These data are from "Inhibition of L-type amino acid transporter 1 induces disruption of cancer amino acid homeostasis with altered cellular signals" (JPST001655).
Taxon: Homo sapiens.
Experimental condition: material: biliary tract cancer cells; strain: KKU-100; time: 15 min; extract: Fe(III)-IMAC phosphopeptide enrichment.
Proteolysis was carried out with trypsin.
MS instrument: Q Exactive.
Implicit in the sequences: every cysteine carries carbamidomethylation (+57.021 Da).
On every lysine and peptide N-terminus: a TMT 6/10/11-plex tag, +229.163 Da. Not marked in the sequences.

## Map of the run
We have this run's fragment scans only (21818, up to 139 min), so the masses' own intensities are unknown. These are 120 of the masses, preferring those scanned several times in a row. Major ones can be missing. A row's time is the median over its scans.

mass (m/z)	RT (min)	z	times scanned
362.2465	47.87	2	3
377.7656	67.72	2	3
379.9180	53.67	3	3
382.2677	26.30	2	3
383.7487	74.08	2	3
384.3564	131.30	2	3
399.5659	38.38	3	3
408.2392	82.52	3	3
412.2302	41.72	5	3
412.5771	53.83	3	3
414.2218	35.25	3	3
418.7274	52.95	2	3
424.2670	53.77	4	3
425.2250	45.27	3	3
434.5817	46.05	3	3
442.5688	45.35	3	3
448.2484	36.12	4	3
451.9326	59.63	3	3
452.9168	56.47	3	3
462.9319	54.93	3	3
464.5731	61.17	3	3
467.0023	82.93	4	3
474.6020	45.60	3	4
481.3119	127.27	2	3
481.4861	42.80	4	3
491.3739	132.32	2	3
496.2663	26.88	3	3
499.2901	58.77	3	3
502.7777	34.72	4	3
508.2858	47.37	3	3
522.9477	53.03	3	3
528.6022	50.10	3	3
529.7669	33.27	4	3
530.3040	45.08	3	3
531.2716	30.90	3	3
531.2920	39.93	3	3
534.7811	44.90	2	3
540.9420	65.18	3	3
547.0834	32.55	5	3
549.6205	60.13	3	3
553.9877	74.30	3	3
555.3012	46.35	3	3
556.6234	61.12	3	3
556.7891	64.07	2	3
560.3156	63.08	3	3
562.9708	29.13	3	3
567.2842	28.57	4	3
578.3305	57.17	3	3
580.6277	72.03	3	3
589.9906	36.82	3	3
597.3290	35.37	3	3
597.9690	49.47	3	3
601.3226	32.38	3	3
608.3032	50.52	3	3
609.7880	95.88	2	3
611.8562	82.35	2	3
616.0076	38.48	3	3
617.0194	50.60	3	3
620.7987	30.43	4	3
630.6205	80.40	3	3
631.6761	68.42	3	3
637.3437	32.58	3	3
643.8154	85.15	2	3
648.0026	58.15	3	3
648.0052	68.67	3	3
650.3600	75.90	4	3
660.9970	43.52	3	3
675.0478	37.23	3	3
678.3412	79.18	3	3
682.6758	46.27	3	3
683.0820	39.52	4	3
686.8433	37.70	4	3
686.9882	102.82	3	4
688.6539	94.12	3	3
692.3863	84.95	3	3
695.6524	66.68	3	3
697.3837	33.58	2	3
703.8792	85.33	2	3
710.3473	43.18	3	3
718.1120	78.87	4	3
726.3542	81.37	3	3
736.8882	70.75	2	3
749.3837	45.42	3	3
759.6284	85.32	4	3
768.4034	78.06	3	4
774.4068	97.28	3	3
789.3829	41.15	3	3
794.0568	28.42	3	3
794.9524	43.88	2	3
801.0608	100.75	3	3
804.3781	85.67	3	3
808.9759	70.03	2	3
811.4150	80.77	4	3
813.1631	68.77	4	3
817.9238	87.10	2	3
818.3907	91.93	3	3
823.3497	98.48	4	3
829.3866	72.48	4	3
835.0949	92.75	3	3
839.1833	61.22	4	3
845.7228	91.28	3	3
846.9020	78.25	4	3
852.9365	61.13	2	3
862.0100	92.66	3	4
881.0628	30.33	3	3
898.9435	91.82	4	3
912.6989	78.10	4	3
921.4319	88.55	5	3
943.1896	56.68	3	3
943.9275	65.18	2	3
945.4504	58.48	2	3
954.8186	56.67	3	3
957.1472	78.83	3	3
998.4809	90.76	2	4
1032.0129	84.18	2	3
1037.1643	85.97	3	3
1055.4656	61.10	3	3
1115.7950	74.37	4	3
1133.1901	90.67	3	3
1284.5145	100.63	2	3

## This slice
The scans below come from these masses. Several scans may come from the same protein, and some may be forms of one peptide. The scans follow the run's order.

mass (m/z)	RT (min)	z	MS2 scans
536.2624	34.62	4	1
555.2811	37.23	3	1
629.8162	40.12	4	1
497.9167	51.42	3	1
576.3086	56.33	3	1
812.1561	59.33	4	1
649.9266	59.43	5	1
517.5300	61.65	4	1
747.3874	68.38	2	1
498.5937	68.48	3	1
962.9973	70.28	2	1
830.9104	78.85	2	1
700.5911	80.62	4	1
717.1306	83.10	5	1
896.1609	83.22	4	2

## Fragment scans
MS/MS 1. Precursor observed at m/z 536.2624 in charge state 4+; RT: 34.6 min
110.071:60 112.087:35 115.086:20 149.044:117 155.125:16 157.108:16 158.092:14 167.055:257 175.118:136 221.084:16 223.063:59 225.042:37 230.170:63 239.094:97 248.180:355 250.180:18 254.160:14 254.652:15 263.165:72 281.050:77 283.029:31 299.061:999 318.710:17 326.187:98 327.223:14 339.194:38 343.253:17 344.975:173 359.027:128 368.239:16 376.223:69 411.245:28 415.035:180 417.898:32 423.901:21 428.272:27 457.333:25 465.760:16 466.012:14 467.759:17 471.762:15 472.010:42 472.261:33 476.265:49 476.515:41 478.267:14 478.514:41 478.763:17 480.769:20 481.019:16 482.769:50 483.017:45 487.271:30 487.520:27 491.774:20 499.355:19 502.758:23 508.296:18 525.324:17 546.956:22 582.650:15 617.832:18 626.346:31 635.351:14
Putative IDs: unassigned

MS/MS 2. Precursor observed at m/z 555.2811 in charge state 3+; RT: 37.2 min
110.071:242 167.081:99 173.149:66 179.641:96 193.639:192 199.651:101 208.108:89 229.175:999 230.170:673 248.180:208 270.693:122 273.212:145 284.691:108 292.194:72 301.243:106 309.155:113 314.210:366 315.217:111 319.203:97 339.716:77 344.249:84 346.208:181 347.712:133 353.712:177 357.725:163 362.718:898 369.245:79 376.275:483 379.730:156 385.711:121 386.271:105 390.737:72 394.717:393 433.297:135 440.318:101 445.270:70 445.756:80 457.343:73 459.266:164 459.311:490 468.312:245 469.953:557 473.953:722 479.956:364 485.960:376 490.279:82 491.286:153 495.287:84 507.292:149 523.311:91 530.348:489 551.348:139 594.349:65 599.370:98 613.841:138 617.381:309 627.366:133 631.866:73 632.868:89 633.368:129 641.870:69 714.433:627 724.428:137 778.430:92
Putative IDs:
1) RVM(ox)SS(ph)PSAM(ox)K | more likely than not, 75%
2) RVM(ox)S(ph)SPSAM(ox)K | less likely, 15%
The fragments leave the site open.
Peak assignments, assuming the first:
376.28,y1 +K
523.31,y2 +M(ox)
594.35,y3 +A
778.43,y5 +PS
386.27,b1 +R
193.64,b1++
459.31,y2-CH4SO
530.35,y3-CH4SO
617.38,y4-CH4SO
714.43,y5-CH4SO
468.31,b2-NH3
394.72,b5-H3PO4++
457.34,a2
230.17,intact tag

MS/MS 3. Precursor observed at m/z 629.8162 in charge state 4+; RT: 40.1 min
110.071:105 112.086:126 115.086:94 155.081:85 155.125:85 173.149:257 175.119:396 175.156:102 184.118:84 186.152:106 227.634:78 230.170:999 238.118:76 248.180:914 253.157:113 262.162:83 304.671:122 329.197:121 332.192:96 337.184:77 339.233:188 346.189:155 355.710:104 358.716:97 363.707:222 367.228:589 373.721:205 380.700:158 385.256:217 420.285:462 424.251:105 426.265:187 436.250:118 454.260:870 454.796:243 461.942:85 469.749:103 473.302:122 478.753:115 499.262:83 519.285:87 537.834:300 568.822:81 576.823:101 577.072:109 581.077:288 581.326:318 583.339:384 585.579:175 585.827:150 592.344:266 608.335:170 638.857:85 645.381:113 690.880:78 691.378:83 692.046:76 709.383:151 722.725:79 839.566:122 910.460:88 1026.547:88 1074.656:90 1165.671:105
Putative IDs:
1) HSPGTSNQSQPCS(ph)PKPIR | almost certain, 98%
Peak assignments:
175.12,y1 +R
385.26,y3 +PI
839.57,y5 +PK
420.29,y5++
367.23,b1 +H
184.12,b1++
454.26,b2 +S
227.63,b2++
608.34,b4 +PG
304.67,b4++
709.38,b5 +T
910.46,b7 +SN
454.80,y6-H3PO4++
1165.67,y8-H3PO4
583.34,y8-H3PO4++
690.88,y10-H3PO4++
436.25,b2-H2O
691.38,b5-H2O
346.19,b5-H2O++
339.23,a1
426.27,a2
155.08,int(PG)
110.07,immonium H
112.09,immonium R-NH3
230.17,intact tag

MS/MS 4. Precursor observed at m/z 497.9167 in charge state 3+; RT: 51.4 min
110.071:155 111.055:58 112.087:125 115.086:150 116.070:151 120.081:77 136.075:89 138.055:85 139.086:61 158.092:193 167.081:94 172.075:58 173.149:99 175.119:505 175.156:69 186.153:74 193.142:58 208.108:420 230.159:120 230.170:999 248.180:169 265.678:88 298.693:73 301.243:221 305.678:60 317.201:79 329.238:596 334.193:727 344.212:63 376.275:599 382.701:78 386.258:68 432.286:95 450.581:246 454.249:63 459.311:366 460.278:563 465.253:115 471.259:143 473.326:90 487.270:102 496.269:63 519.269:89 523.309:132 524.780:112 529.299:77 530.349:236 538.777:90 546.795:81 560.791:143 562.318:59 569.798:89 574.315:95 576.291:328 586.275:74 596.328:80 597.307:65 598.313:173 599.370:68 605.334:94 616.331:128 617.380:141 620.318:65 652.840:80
Putative IDs:
1) VMSS(ph)PSAM(ox)K | more likely than not, 75%
2) VMS(ph)SPSAM(ox)K | less likely, 15%
3) VMSSPS(ph)AM(ox)K | less likely, 5%
The fragments leave the site open.
Peak assignments, assuming the first:
376.28,y1 +K
523.31,y2 +M(ox)
329.24,b1 +V
460.28,b2 +M
459.31,y2-CH4SO
530.35,y3-CH4SO
617.38,y4-CH4SO
529.30,b3-H2O
616.33,b4-H3PO4
301.24,a1
432.29,a2
465.25,p-H3PO4+++
230.17,intact tag

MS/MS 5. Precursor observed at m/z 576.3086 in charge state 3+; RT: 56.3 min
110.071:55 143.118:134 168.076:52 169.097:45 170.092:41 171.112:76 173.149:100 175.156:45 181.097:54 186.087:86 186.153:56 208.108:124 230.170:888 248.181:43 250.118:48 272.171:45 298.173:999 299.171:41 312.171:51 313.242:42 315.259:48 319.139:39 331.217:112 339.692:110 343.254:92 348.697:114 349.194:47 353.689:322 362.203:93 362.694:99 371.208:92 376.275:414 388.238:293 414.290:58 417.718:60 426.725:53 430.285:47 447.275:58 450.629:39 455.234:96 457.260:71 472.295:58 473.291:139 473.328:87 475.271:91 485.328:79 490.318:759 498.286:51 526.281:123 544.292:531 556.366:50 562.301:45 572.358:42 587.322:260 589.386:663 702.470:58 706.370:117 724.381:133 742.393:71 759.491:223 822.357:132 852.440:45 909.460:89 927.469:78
Putative IDs:
1) TGSS(ph)PTQGIVNK | more likely than not, 75%
2) TGSSPT(ph)QGIVNK | less likely, 20%
The fragments leave the site open.
Peak assignments, assuming the first:
376.28,y1 +K
490.32,y2 +N
589.39,y3 +V
702.47,y4 +I
759.49,y5 +G
331.22,b1 +T
388.24,b2 +G
475.27,b3 +S
473.29,y2-NH3
572.36,y3-NH3
457.26,b3-H2O
544.29,b4-H3PO4
742.39,b6-H3PO4
822.36,b6-H2O
927.47,b8-H3PO4
447.28,a3
143.12,int(GI-CO)
171.11,int(GI)
186.09,int(QG)
299.17,int(QGI)
230.17,intact tag

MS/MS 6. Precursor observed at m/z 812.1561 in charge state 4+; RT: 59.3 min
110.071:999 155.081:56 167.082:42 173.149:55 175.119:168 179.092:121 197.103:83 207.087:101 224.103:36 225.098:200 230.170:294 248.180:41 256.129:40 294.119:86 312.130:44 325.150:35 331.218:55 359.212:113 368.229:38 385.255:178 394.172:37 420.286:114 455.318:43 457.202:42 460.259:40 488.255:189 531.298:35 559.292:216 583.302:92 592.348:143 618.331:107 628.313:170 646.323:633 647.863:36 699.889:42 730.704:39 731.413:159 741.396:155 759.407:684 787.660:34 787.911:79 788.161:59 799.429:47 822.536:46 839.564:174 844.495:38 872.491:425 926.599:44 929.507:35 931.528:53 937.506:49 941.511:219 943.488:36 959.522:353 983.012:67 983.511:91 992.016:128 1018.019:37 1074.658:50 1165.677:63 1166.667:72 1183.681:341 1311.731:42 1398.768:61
Against scan 3, this peptide measures about 729.36 Da heavier. Recurring here: scan 3's y1, y3, y5 and y5++.
Putative IDs:
1) EEASLLSHS(ph)PGTSNQSQPCSPKPIR | almost certain, 98%
Peak assignments:
175.12,y1 +R
385.26,y3 +PI
839.56,y5 +PK
420.29,y5++
926.60,y6 +S
1183.68,y8 +PC
592.35,y8++
1311.73,y9 +Q
1398.77,y10 +S
699.89,y10++
943.49,y15++
992.02,y16++ +P
359.21,b1 +E
488.26,b2 +E
559.29,b3 +A
646.32,b4 +S
759.41,b5 +L
872.49,b6 +L
959.52,b7 +S
368.23,y3-NH3
822.54,y5-NH3
1165.68,y8-H2O
647.86,y9-NH3++
983.01,y16-H2O++
983.51,y16-NH3++
628.31,b4-H2O
741.40,b5-H2O
941.51,b7-H2O
583.30,b9-H3PO4++
331.22,a1
460.26,a2
531.30,a3
618.33,a4
731.41,a5
844.50,a6
931.53,a7
787.66,p-H3PO4++++
155.08,int(PG)
197.10,int(SH-CO)
207.09,int(SH-H2O)
225.10,int(SH)
256.13,int(PGT)
455.32,int(PK)
457.20,int(PGTSN)
799.43,int(PCSPK)
110.07,immonium H
230.17,intact tag
787.91,p-H3PO4++++ M+1
788.16,p-H3PO4++++ M+2

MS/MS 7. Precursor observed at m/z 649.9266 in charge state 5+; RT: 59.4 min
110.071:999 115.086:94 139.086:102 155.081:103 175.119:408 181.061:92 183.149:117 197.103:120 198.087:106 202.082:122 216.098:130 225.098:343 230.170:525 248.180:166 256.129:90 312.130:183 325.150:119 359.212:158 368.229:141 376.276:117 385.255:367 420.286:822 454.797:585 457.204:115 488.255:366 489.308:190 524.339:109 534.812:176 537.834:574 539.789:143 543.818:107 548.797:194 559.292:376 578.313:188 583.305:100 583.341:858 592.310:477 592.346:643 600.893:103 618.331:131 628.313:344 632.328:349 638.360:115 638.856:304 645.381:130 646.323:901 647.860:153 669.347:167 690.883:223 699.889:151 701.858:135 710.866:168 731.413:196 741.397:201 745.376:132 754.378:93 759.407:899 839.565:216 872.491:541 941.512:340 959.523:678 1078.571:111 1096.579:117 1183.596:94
The same neutral mass as scan 6, in a different charge state and at about the same time. A modification may sit on another residue here, which would move the fragments between the two sites. Shared peaks include that scan's b4, b5, b6, b7, y1, y3, y5 and y5++.
Putative IDs:
1) EEASLLSHSPGTSNQSQPCS(ph)PKPIR | almost certain, 98%
Peak assignments:
175.12,y1 +R
385.26,y3 +PI
839.57,y5 +PK
420.29,y5++
632.33,y8++ +PCS(ph)
359.21,b1 +E
488.26,b2 +E
559.29,b3 +A
646.32,b4 +S
759.41,b5 +L
872.49,b6 +L
959.52,b7 +S
1096.58,b8 +H
548.80,b8++
592.31,b9++ +S
669.35,b11++ +PG
368.23,y3-NH3
454.80,y6-H3PO4++
534.81,y7-H3PO4++
583.34,y8-H3PO4++
690.88,y10-H3PO4++
628.31,b4-H2O
741.40,b5-H2O
941.51,b7-H2O
1078.57,b8-H2O
539.79,b8-H2O++
583.31,b9-H2O++
710.87,b12-H2O++
754.38,b13-H2O++
618.33,a4
731.41,a5
155.08,int(PG)
197.10,int(SH-CO)
198.09,int(QS-H2O)
202.08,int(SN)
216.10,int(QS)
225.10,int(SH)
256.13,int(PGT)
312.13,int(SHS)
457.20,int(PGTSN)
110.07,immonium H
230.17,intact tag

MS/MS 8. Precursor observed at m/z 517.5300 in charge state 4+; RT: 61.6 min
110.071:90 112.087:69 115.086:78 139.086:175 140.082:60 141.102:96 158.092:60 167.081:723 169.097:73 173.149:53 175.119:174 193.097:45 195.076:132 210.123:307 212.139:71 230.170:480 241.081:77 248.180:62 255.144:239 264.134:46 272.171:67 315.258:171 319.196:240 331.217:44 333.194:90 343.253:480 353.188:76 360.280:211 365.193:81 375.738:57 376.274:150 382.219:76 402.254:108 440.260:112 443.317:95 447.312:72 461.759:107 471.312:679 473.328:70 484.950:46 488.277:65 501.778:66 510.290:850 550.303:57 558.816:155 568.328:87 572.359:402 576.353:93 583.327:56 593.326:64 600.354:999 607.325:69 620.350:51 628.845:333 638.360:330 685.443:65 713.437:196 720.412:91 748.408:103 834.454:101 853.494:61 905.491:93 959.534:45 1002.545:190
Putative IDs:
1) LQELAS(ph)PPAGRPTPAPR | almost certain, 99%
Peak assignments:
175.12,y1 +R
272.17,y2 +P
440.26,y4 +PA
638.36,y6 +PT
461.76,y9++ +AGR
510.29,y10++ +P
558.82,y11++ +P
343.25,b1 +L
471.31,b2 +Q
600.35,b3 +E
713.44,b4 +L
158.09,y1-NH3
255.14,y2-NH3
620.35,y6-H2O
834.45,y8-NH3
905.49,y9-NH3
1002.55,y10-NH3
501.78,y10-NH3++
550.30,y11-NH3++
593.33,y12-H3PO4++
628.85,y13-H3PO4++
583.33,b3-NH3
853.49,b6-H3PO4
315.26,a1
443.32,a2
572.36,a3
685.44,a4
141.10,int(PA-CO)
169.10,int(PA)
382.22,int(PAGR)
112.09,immonium R-NH3
230.17,intact tag

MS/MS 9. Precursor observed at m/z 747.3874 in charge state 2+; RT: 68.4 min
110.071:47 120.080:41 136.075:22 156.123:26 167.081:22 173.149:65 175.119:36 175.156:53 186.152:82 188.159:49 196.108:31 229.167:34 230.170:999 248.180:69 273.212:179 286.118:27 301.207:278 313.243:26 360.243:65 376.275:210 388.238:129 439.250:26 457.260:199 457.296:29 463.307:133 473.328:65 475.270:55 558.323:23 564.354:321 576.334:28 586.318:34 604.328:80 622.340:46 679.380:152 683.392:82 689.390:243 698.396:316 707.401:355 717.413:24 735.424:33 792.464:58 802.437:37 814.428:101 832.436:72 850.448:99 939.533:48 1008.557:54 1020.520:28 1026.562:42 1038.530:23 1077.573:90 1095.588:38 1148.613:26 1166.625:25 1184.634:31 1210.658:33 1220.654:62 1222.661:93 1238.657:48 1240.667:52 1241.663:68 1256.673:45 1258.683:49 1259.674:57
Putative IDs:
1) ASS(ph)FLDTSK | almost certain, 98%
Peak assignments:
376.28,y1 +K
463.31,y2 +S
564.35,y3 +T
679.38,y4 +D
792.46,y5 +L
939.53,y6 +F
301.21,b1 +A
388.24,b2 +S
1008.56,y7-H3PO4
1095.59,y8-H3PO4
457.26,b3-H3PO4
604.33,b4-H3PO4
717.41,b5-H3PO4
832.44,b6-H3PO4
1020.52,b8-H3PO4
273.21,a1
360.24,a2
698.40,p-H3PO4++
120.08,immonium F
230.17,intact tag

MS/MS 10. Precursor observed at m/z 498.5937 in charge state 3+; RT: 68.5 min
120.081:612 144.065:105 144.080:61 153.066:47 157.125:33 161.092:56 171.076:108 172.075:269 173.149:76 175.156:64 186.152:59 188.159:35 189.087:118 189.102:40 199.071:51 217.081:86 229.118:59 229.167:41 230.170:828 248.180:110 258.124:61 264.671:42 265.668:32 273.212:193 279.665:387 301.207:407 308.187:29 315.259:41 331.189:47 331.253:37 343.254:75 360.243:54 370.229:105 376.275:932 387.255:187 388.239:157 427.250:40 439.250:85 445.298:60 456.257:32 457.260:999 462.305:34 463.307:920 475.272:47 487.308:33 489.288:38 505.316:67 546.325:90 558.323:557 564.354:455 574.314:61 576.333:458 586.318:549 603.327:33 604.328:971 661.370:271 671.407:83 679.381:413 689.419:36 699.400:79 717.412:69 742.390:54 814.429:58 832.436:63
The same neutral mass as scan 9, at another charge and at about the same time. Recurring here: scan 9's b1, b2, y1, y2, y3 and y4.
Putative IDs:
1) ASS(ph)FLDTSK | almost certain, 99%
Peak assignments:
376.28,y1 +K
463.31,y2 +S
564.35,y3 +T
679.38,y4 +D
301.21,b1 +A
388.24,b2 +S
445.30,y2-H2O
661.37,y4-H2O
331.19,y4-H2O++
370.23,b2-H2O
457.26,b3-H3PO4
604.33,b4-H3PO4
717.41,b5-H3PO4
832.44,b6-H3PO4
273.21,a1
360.24,a2
161.09,int(TS-CO)
171.08,int(TS-H2O)
189.09,int(TS)
199.07,int(DT-H2O)
217.08,int(DT)
229.12,int(LD)
120.08,immonium F
230.17,intact tag

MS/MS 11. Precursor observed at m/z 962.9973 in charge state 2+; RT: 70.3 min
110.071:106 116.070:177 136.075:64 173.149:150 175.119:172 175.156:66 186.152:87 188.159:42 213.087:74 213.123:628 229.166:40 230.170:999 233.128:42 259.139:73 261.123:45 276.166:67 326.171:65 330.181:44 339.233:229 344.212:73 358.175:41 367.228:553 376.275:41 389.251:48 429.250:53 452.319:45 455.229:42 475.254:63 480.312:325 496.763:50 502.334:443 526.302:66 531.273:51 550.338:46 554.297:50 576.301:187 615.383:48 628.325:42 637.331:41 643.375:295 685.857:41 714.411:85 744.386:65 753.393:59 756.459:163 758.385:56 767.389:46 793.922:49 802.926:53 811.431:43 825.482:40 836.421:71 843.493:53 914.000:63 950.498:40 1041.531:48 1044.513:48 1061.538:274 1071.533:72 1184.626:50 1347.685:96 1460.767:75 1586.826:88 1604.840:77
Putative IDs:
1) HLYISSS(ph)NPDLITR | about even, 45%
2) HLYISS(ph)SNPDLITR | about even, 40%
The fragments leave the site open.
Peak assignments, assuming the first:
175.12,y1 +R
276.17,y2 +T
389.25,y3 +I
502.33,y4 +L
714.41,y6 +PD
367.23,b1 +H
480.31,b2 +L
643.38,b3 +Y
756.46,b4 +I
843.49,b5 +S
259.14,y2-NH3
811.43,y7-NH3
1071.53,y10-H3PO4
1184.63,y11-H3PO4
1347.69,y12-H3PO4
1460.77,y13-H3PO4
825.48,b5-H2O
339.23,a1
452.32,a2
615.38,a3
914.00,p-H3PO4++
213.09,int(PD)
326.17,int(PDL)
110.07,immonium H
136.08,immonium Y
230.17,intact tag

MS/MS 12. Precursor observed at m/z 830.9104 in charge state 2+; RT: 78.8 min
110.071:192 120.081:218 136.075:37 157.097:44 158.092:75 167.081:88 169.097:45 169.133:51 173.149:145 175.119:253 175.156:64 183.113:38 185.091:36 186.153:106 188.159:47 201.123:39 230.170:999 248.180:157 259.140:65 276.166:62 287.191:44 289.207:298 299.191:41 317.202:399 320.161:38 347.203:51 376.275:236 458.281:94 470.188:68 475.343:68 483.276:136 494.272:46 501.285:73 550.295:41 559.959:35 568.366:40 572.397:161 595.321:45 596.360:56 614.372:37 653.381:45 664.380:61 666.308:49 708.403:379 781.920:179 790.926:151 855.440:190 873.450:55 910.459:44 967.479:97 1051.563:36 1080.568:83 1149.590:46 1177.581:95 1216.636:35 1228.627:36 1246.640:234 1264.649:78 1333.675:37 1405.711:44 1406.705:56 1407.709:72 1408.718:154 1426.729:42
Putative IDs:
1) SPS(ph)LGSDLTFATR | highly likely, 95%
Peak assignments:
175.12,y1 +R
276.17,y2 +T
347.20,y3 +A
494.27,y4 +F
595.32,y5 +T
708.40,y6 +L
910.46,y8 +SD
967.48,y9 +G
1080.57,y10 +L
317.20,b1 +S
158.09,y1-NH3
259.14,y2-NH3
1149.59,y11-H3PO4
1246.64,y12-H3PO4
483.28,b3-H3PO4
596.36,b4-H3PO4
653.38,b5-H3PO4
855.44,b7-H3PO4
1216.64,b10-H3PO4
289.21,a1
781.92,p-H3PO4++
320.16,int(TFA)
120.08,immonium F
230.17,intact tag

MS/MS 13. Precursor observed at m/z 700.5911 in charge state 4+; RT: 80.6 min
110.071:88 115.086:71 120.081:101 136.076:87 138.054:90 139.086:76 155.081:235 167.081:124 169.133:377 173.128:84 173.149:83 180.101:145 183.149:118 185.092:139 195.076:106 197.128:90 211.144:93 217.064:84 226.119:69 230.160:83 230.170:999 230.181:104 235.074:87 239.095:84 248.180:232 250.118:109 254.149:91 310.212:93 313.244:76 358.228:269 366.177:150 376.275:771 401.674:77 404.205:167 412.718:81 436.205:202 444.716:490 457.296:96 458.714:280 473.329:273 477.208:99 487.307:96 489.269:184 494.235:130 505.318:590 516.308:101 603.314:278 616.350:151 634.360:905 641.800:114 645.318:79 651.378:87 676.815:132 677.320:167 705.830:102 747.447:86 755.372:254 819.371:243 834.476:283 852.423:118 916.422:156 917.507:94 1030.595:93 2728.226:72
Putative IDs: none found

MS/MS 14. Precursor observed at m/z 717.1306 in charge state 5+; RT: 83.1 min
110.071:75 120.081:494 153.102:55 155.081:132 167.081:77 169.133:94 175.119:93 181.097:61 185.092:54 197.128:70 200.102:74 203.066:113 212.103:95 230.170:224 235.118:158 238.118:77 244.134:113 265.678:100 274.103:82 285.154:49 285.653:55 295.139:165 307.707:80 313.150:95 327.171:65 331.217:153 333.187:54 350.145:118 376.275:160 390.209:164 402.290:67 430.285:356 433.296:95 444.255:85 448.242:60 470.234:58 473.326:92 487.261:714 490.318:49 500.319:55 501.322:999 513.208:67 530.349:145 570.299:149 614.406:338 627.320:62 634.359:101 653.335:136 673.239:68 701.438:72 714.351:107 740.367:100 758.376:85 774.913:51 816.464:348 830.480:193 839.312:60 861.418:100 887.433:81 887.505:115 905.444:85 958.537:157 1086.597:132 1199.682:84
Putative IDs:
1) TVAISDAAQLPHDYCTT(ph)PGGTLFSTT(ph)PGGTR | about even, 50%
2) TVAISDAAQLPHDYCTTPGGT(ph)LFSTT(ph)PGGTR | less likely, 20%
3) TVAISDAAQLPHDYCT(ph)TPGGTLFSTT(ph)PGGTR | less likely, 10%
4) TVAISDAAQLPHDY(ph)CTTPGGTLFSTT(ph)PGGTR | less likely, 10%
The fragments leave the site open.
Peak assignments, assuming the first:
175.12,y1 +R
333.19,y3 +GT
390.21,y4 +G
487.26,y5 +P
244.13,y5++
331.22,b1 +T
430.29,b2 +V
501.32,b3 +A
614.41,b4 +I
701.44,b5 +S
816.46,b6 +D
887.51,b7 +A
958.54,b8 +A
1086.60,b9 +Q
1199.68,b10 +L
774.91,b13++ +PHD
470.23,y5-NH3
570.30,y6-H3PO4
285.65,y6-H3PO4++
758.38,y8-H3PO4
905.44,y9-H3PO4
402.29,a2
473.33,a3
155.08,int(PG)
200.10,int(AQ)
203.07,int(SD)
212.10,int(PGG)
235.12,int(PH)
274.10,int(SDA)
313.15,int(PGGT)
350.15,int(PHD)
513.21,int(PHDY)
673.24,int(PHDYC)
110.07,immonium H
120.08,immonium F
230.17,intact tag

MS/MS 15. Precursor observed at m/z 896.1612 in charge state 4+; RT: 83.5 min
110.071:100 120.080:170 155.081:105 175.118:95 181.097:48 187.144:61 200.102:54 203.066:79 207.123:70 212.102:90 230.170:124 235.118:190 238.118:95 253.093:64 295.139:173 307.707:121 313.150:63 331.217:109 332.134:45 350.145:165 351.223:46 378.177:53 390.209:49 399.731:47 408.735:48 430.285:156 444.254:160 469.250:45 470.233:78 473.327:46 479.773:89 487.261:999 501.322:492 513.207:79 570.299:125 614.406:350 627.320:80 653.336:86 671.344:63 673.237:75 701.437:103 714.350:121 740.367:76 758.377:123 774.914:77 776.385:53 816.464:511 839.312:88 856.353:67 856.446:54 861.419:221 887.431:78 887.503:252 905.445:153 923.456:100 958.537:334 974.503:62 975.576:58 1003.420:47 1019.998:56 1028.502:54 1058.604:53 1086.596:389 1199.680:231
Putative IDs:
1) TVAISDAAQLPHDYCTT(ph)PGGTLFSTT(ph)PGGTR | more likely than not, 75%
2) TVAISDAAQLPHDYCT(ph)TPGGTLFSTT(ph)PGGTR | less likely, 15%
3) TVAISDAAQLPHDYCTTPGGT(ph)LFSTT(ph)PGGTR | less likely, 5%
The fragments leave the site open.
Peak assignments, assuming the first:
175.12,y1 +R
390.21,y4 +GGT
487.26,y5 +P
856.35,y8 +STT(ph)
1003.42,y9 +F
331.22,b1 +T
430.29,b2 +V
501.32,b3 +A
614.41,b4 +I
701.44,b5 +S
816.46,b6 +D
887.50,b7 +A
958.54,b8 +A
1086.60,b9 +Q
1199.68,b10 +L
774.91,b13++ +PHD
856.45,b14++ +Y
469.25,y5-H2O
470.23,y5-NH3
570.30,y6-H3PO4
671.34,y7-H3PO4
758.38,y8-H3PO4
905.45,y9-H3PO4
1028.50,b17-H3PO4++
473.33,a3
1058.60,a9
155.08,int(PG)
200.10,int(AQ)
203.07,int(SD)
207.12,int(PH-CO)
212.10,int(PGG)
235.12,int(PH)
253.09,int(HD)
313.15,int(PGGT)
350.15,int(PHD)
513.21,int(PHDY)
673.24,int(PHDYC)
110.07,immonium H
120.08,immonium F
230.17,intact tag

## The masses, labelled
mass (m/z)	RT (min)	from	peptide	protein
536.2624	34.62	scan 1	unlabelled	-
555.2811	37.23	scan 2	RVM(ox)SS(ph)PSAM(ox)K (site uncertain)	BARD1
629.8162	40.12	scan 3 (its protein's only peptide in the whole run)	HSPGTSNQSQPCS(ph)PKPIR	PCIF1 (rests on one peptide)
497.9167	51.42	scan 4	VMSS(ph)PSAM(ox)K (site uncertain)	BARD1
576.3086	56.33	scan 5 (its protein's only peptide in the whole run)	TGSS(ph)PTQGIVNK (site uncertain)	MAPK8IP3 (rests on one peptide)
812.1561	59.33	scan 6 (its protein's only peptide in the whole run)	EEASLLSHS(ph)PGTSNQSQPCSPKPIR	PCIF1 (rests on one peptide)
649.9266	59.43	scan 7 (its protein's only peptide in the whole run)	EEASLLSHSPGTSNQSQPCS(ph)PKPIR	PCIF1 (rests on one peptide)
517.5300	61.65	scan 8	LQELAS(ph)PPAGRPTPAPR	MICALL1
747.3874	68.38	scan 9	ASS(ph)FLDTSK	DMXL1
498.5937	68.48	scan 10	ASS(ph)FLDTSK	DMXL1
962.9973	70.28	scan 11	HLYISSS(ph)NPDLITR (site uncertain)	PTPN21
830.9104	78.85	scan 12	SPS(ph)LGSDLTFATR	SNTB2
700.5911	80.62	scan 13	unlabelled	-
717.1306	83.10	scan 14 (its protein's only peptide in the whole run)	TVAISDAAQLPHDYCTT(ph)PGGTLFSTT(ph)PGGTR (site uncertain)	EIF4EBP2 (rests on one peptide)
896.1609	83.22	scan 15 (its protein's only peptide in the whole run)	TVAISDAAQLPHDYCTT(ph)PGGTLFSTT(ph)PGGTR (site uncertain)	EIF4EBP2 (rests on one peptide)

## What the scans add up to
- Scans 2 and 4: 2 peptides of BRCA1-associated RING domain protein 1 (BARD1, Q99728). These scans cover residues 406-415 of its 777 residues.
- Scans 3, 6 and 7: 2 peptides of mRNA (2'-O-methyladenosine-N(6)-)-methyltransferase (PCIF1, Q9H4Z3). These scans cover residues 11-35 of its 704 residues.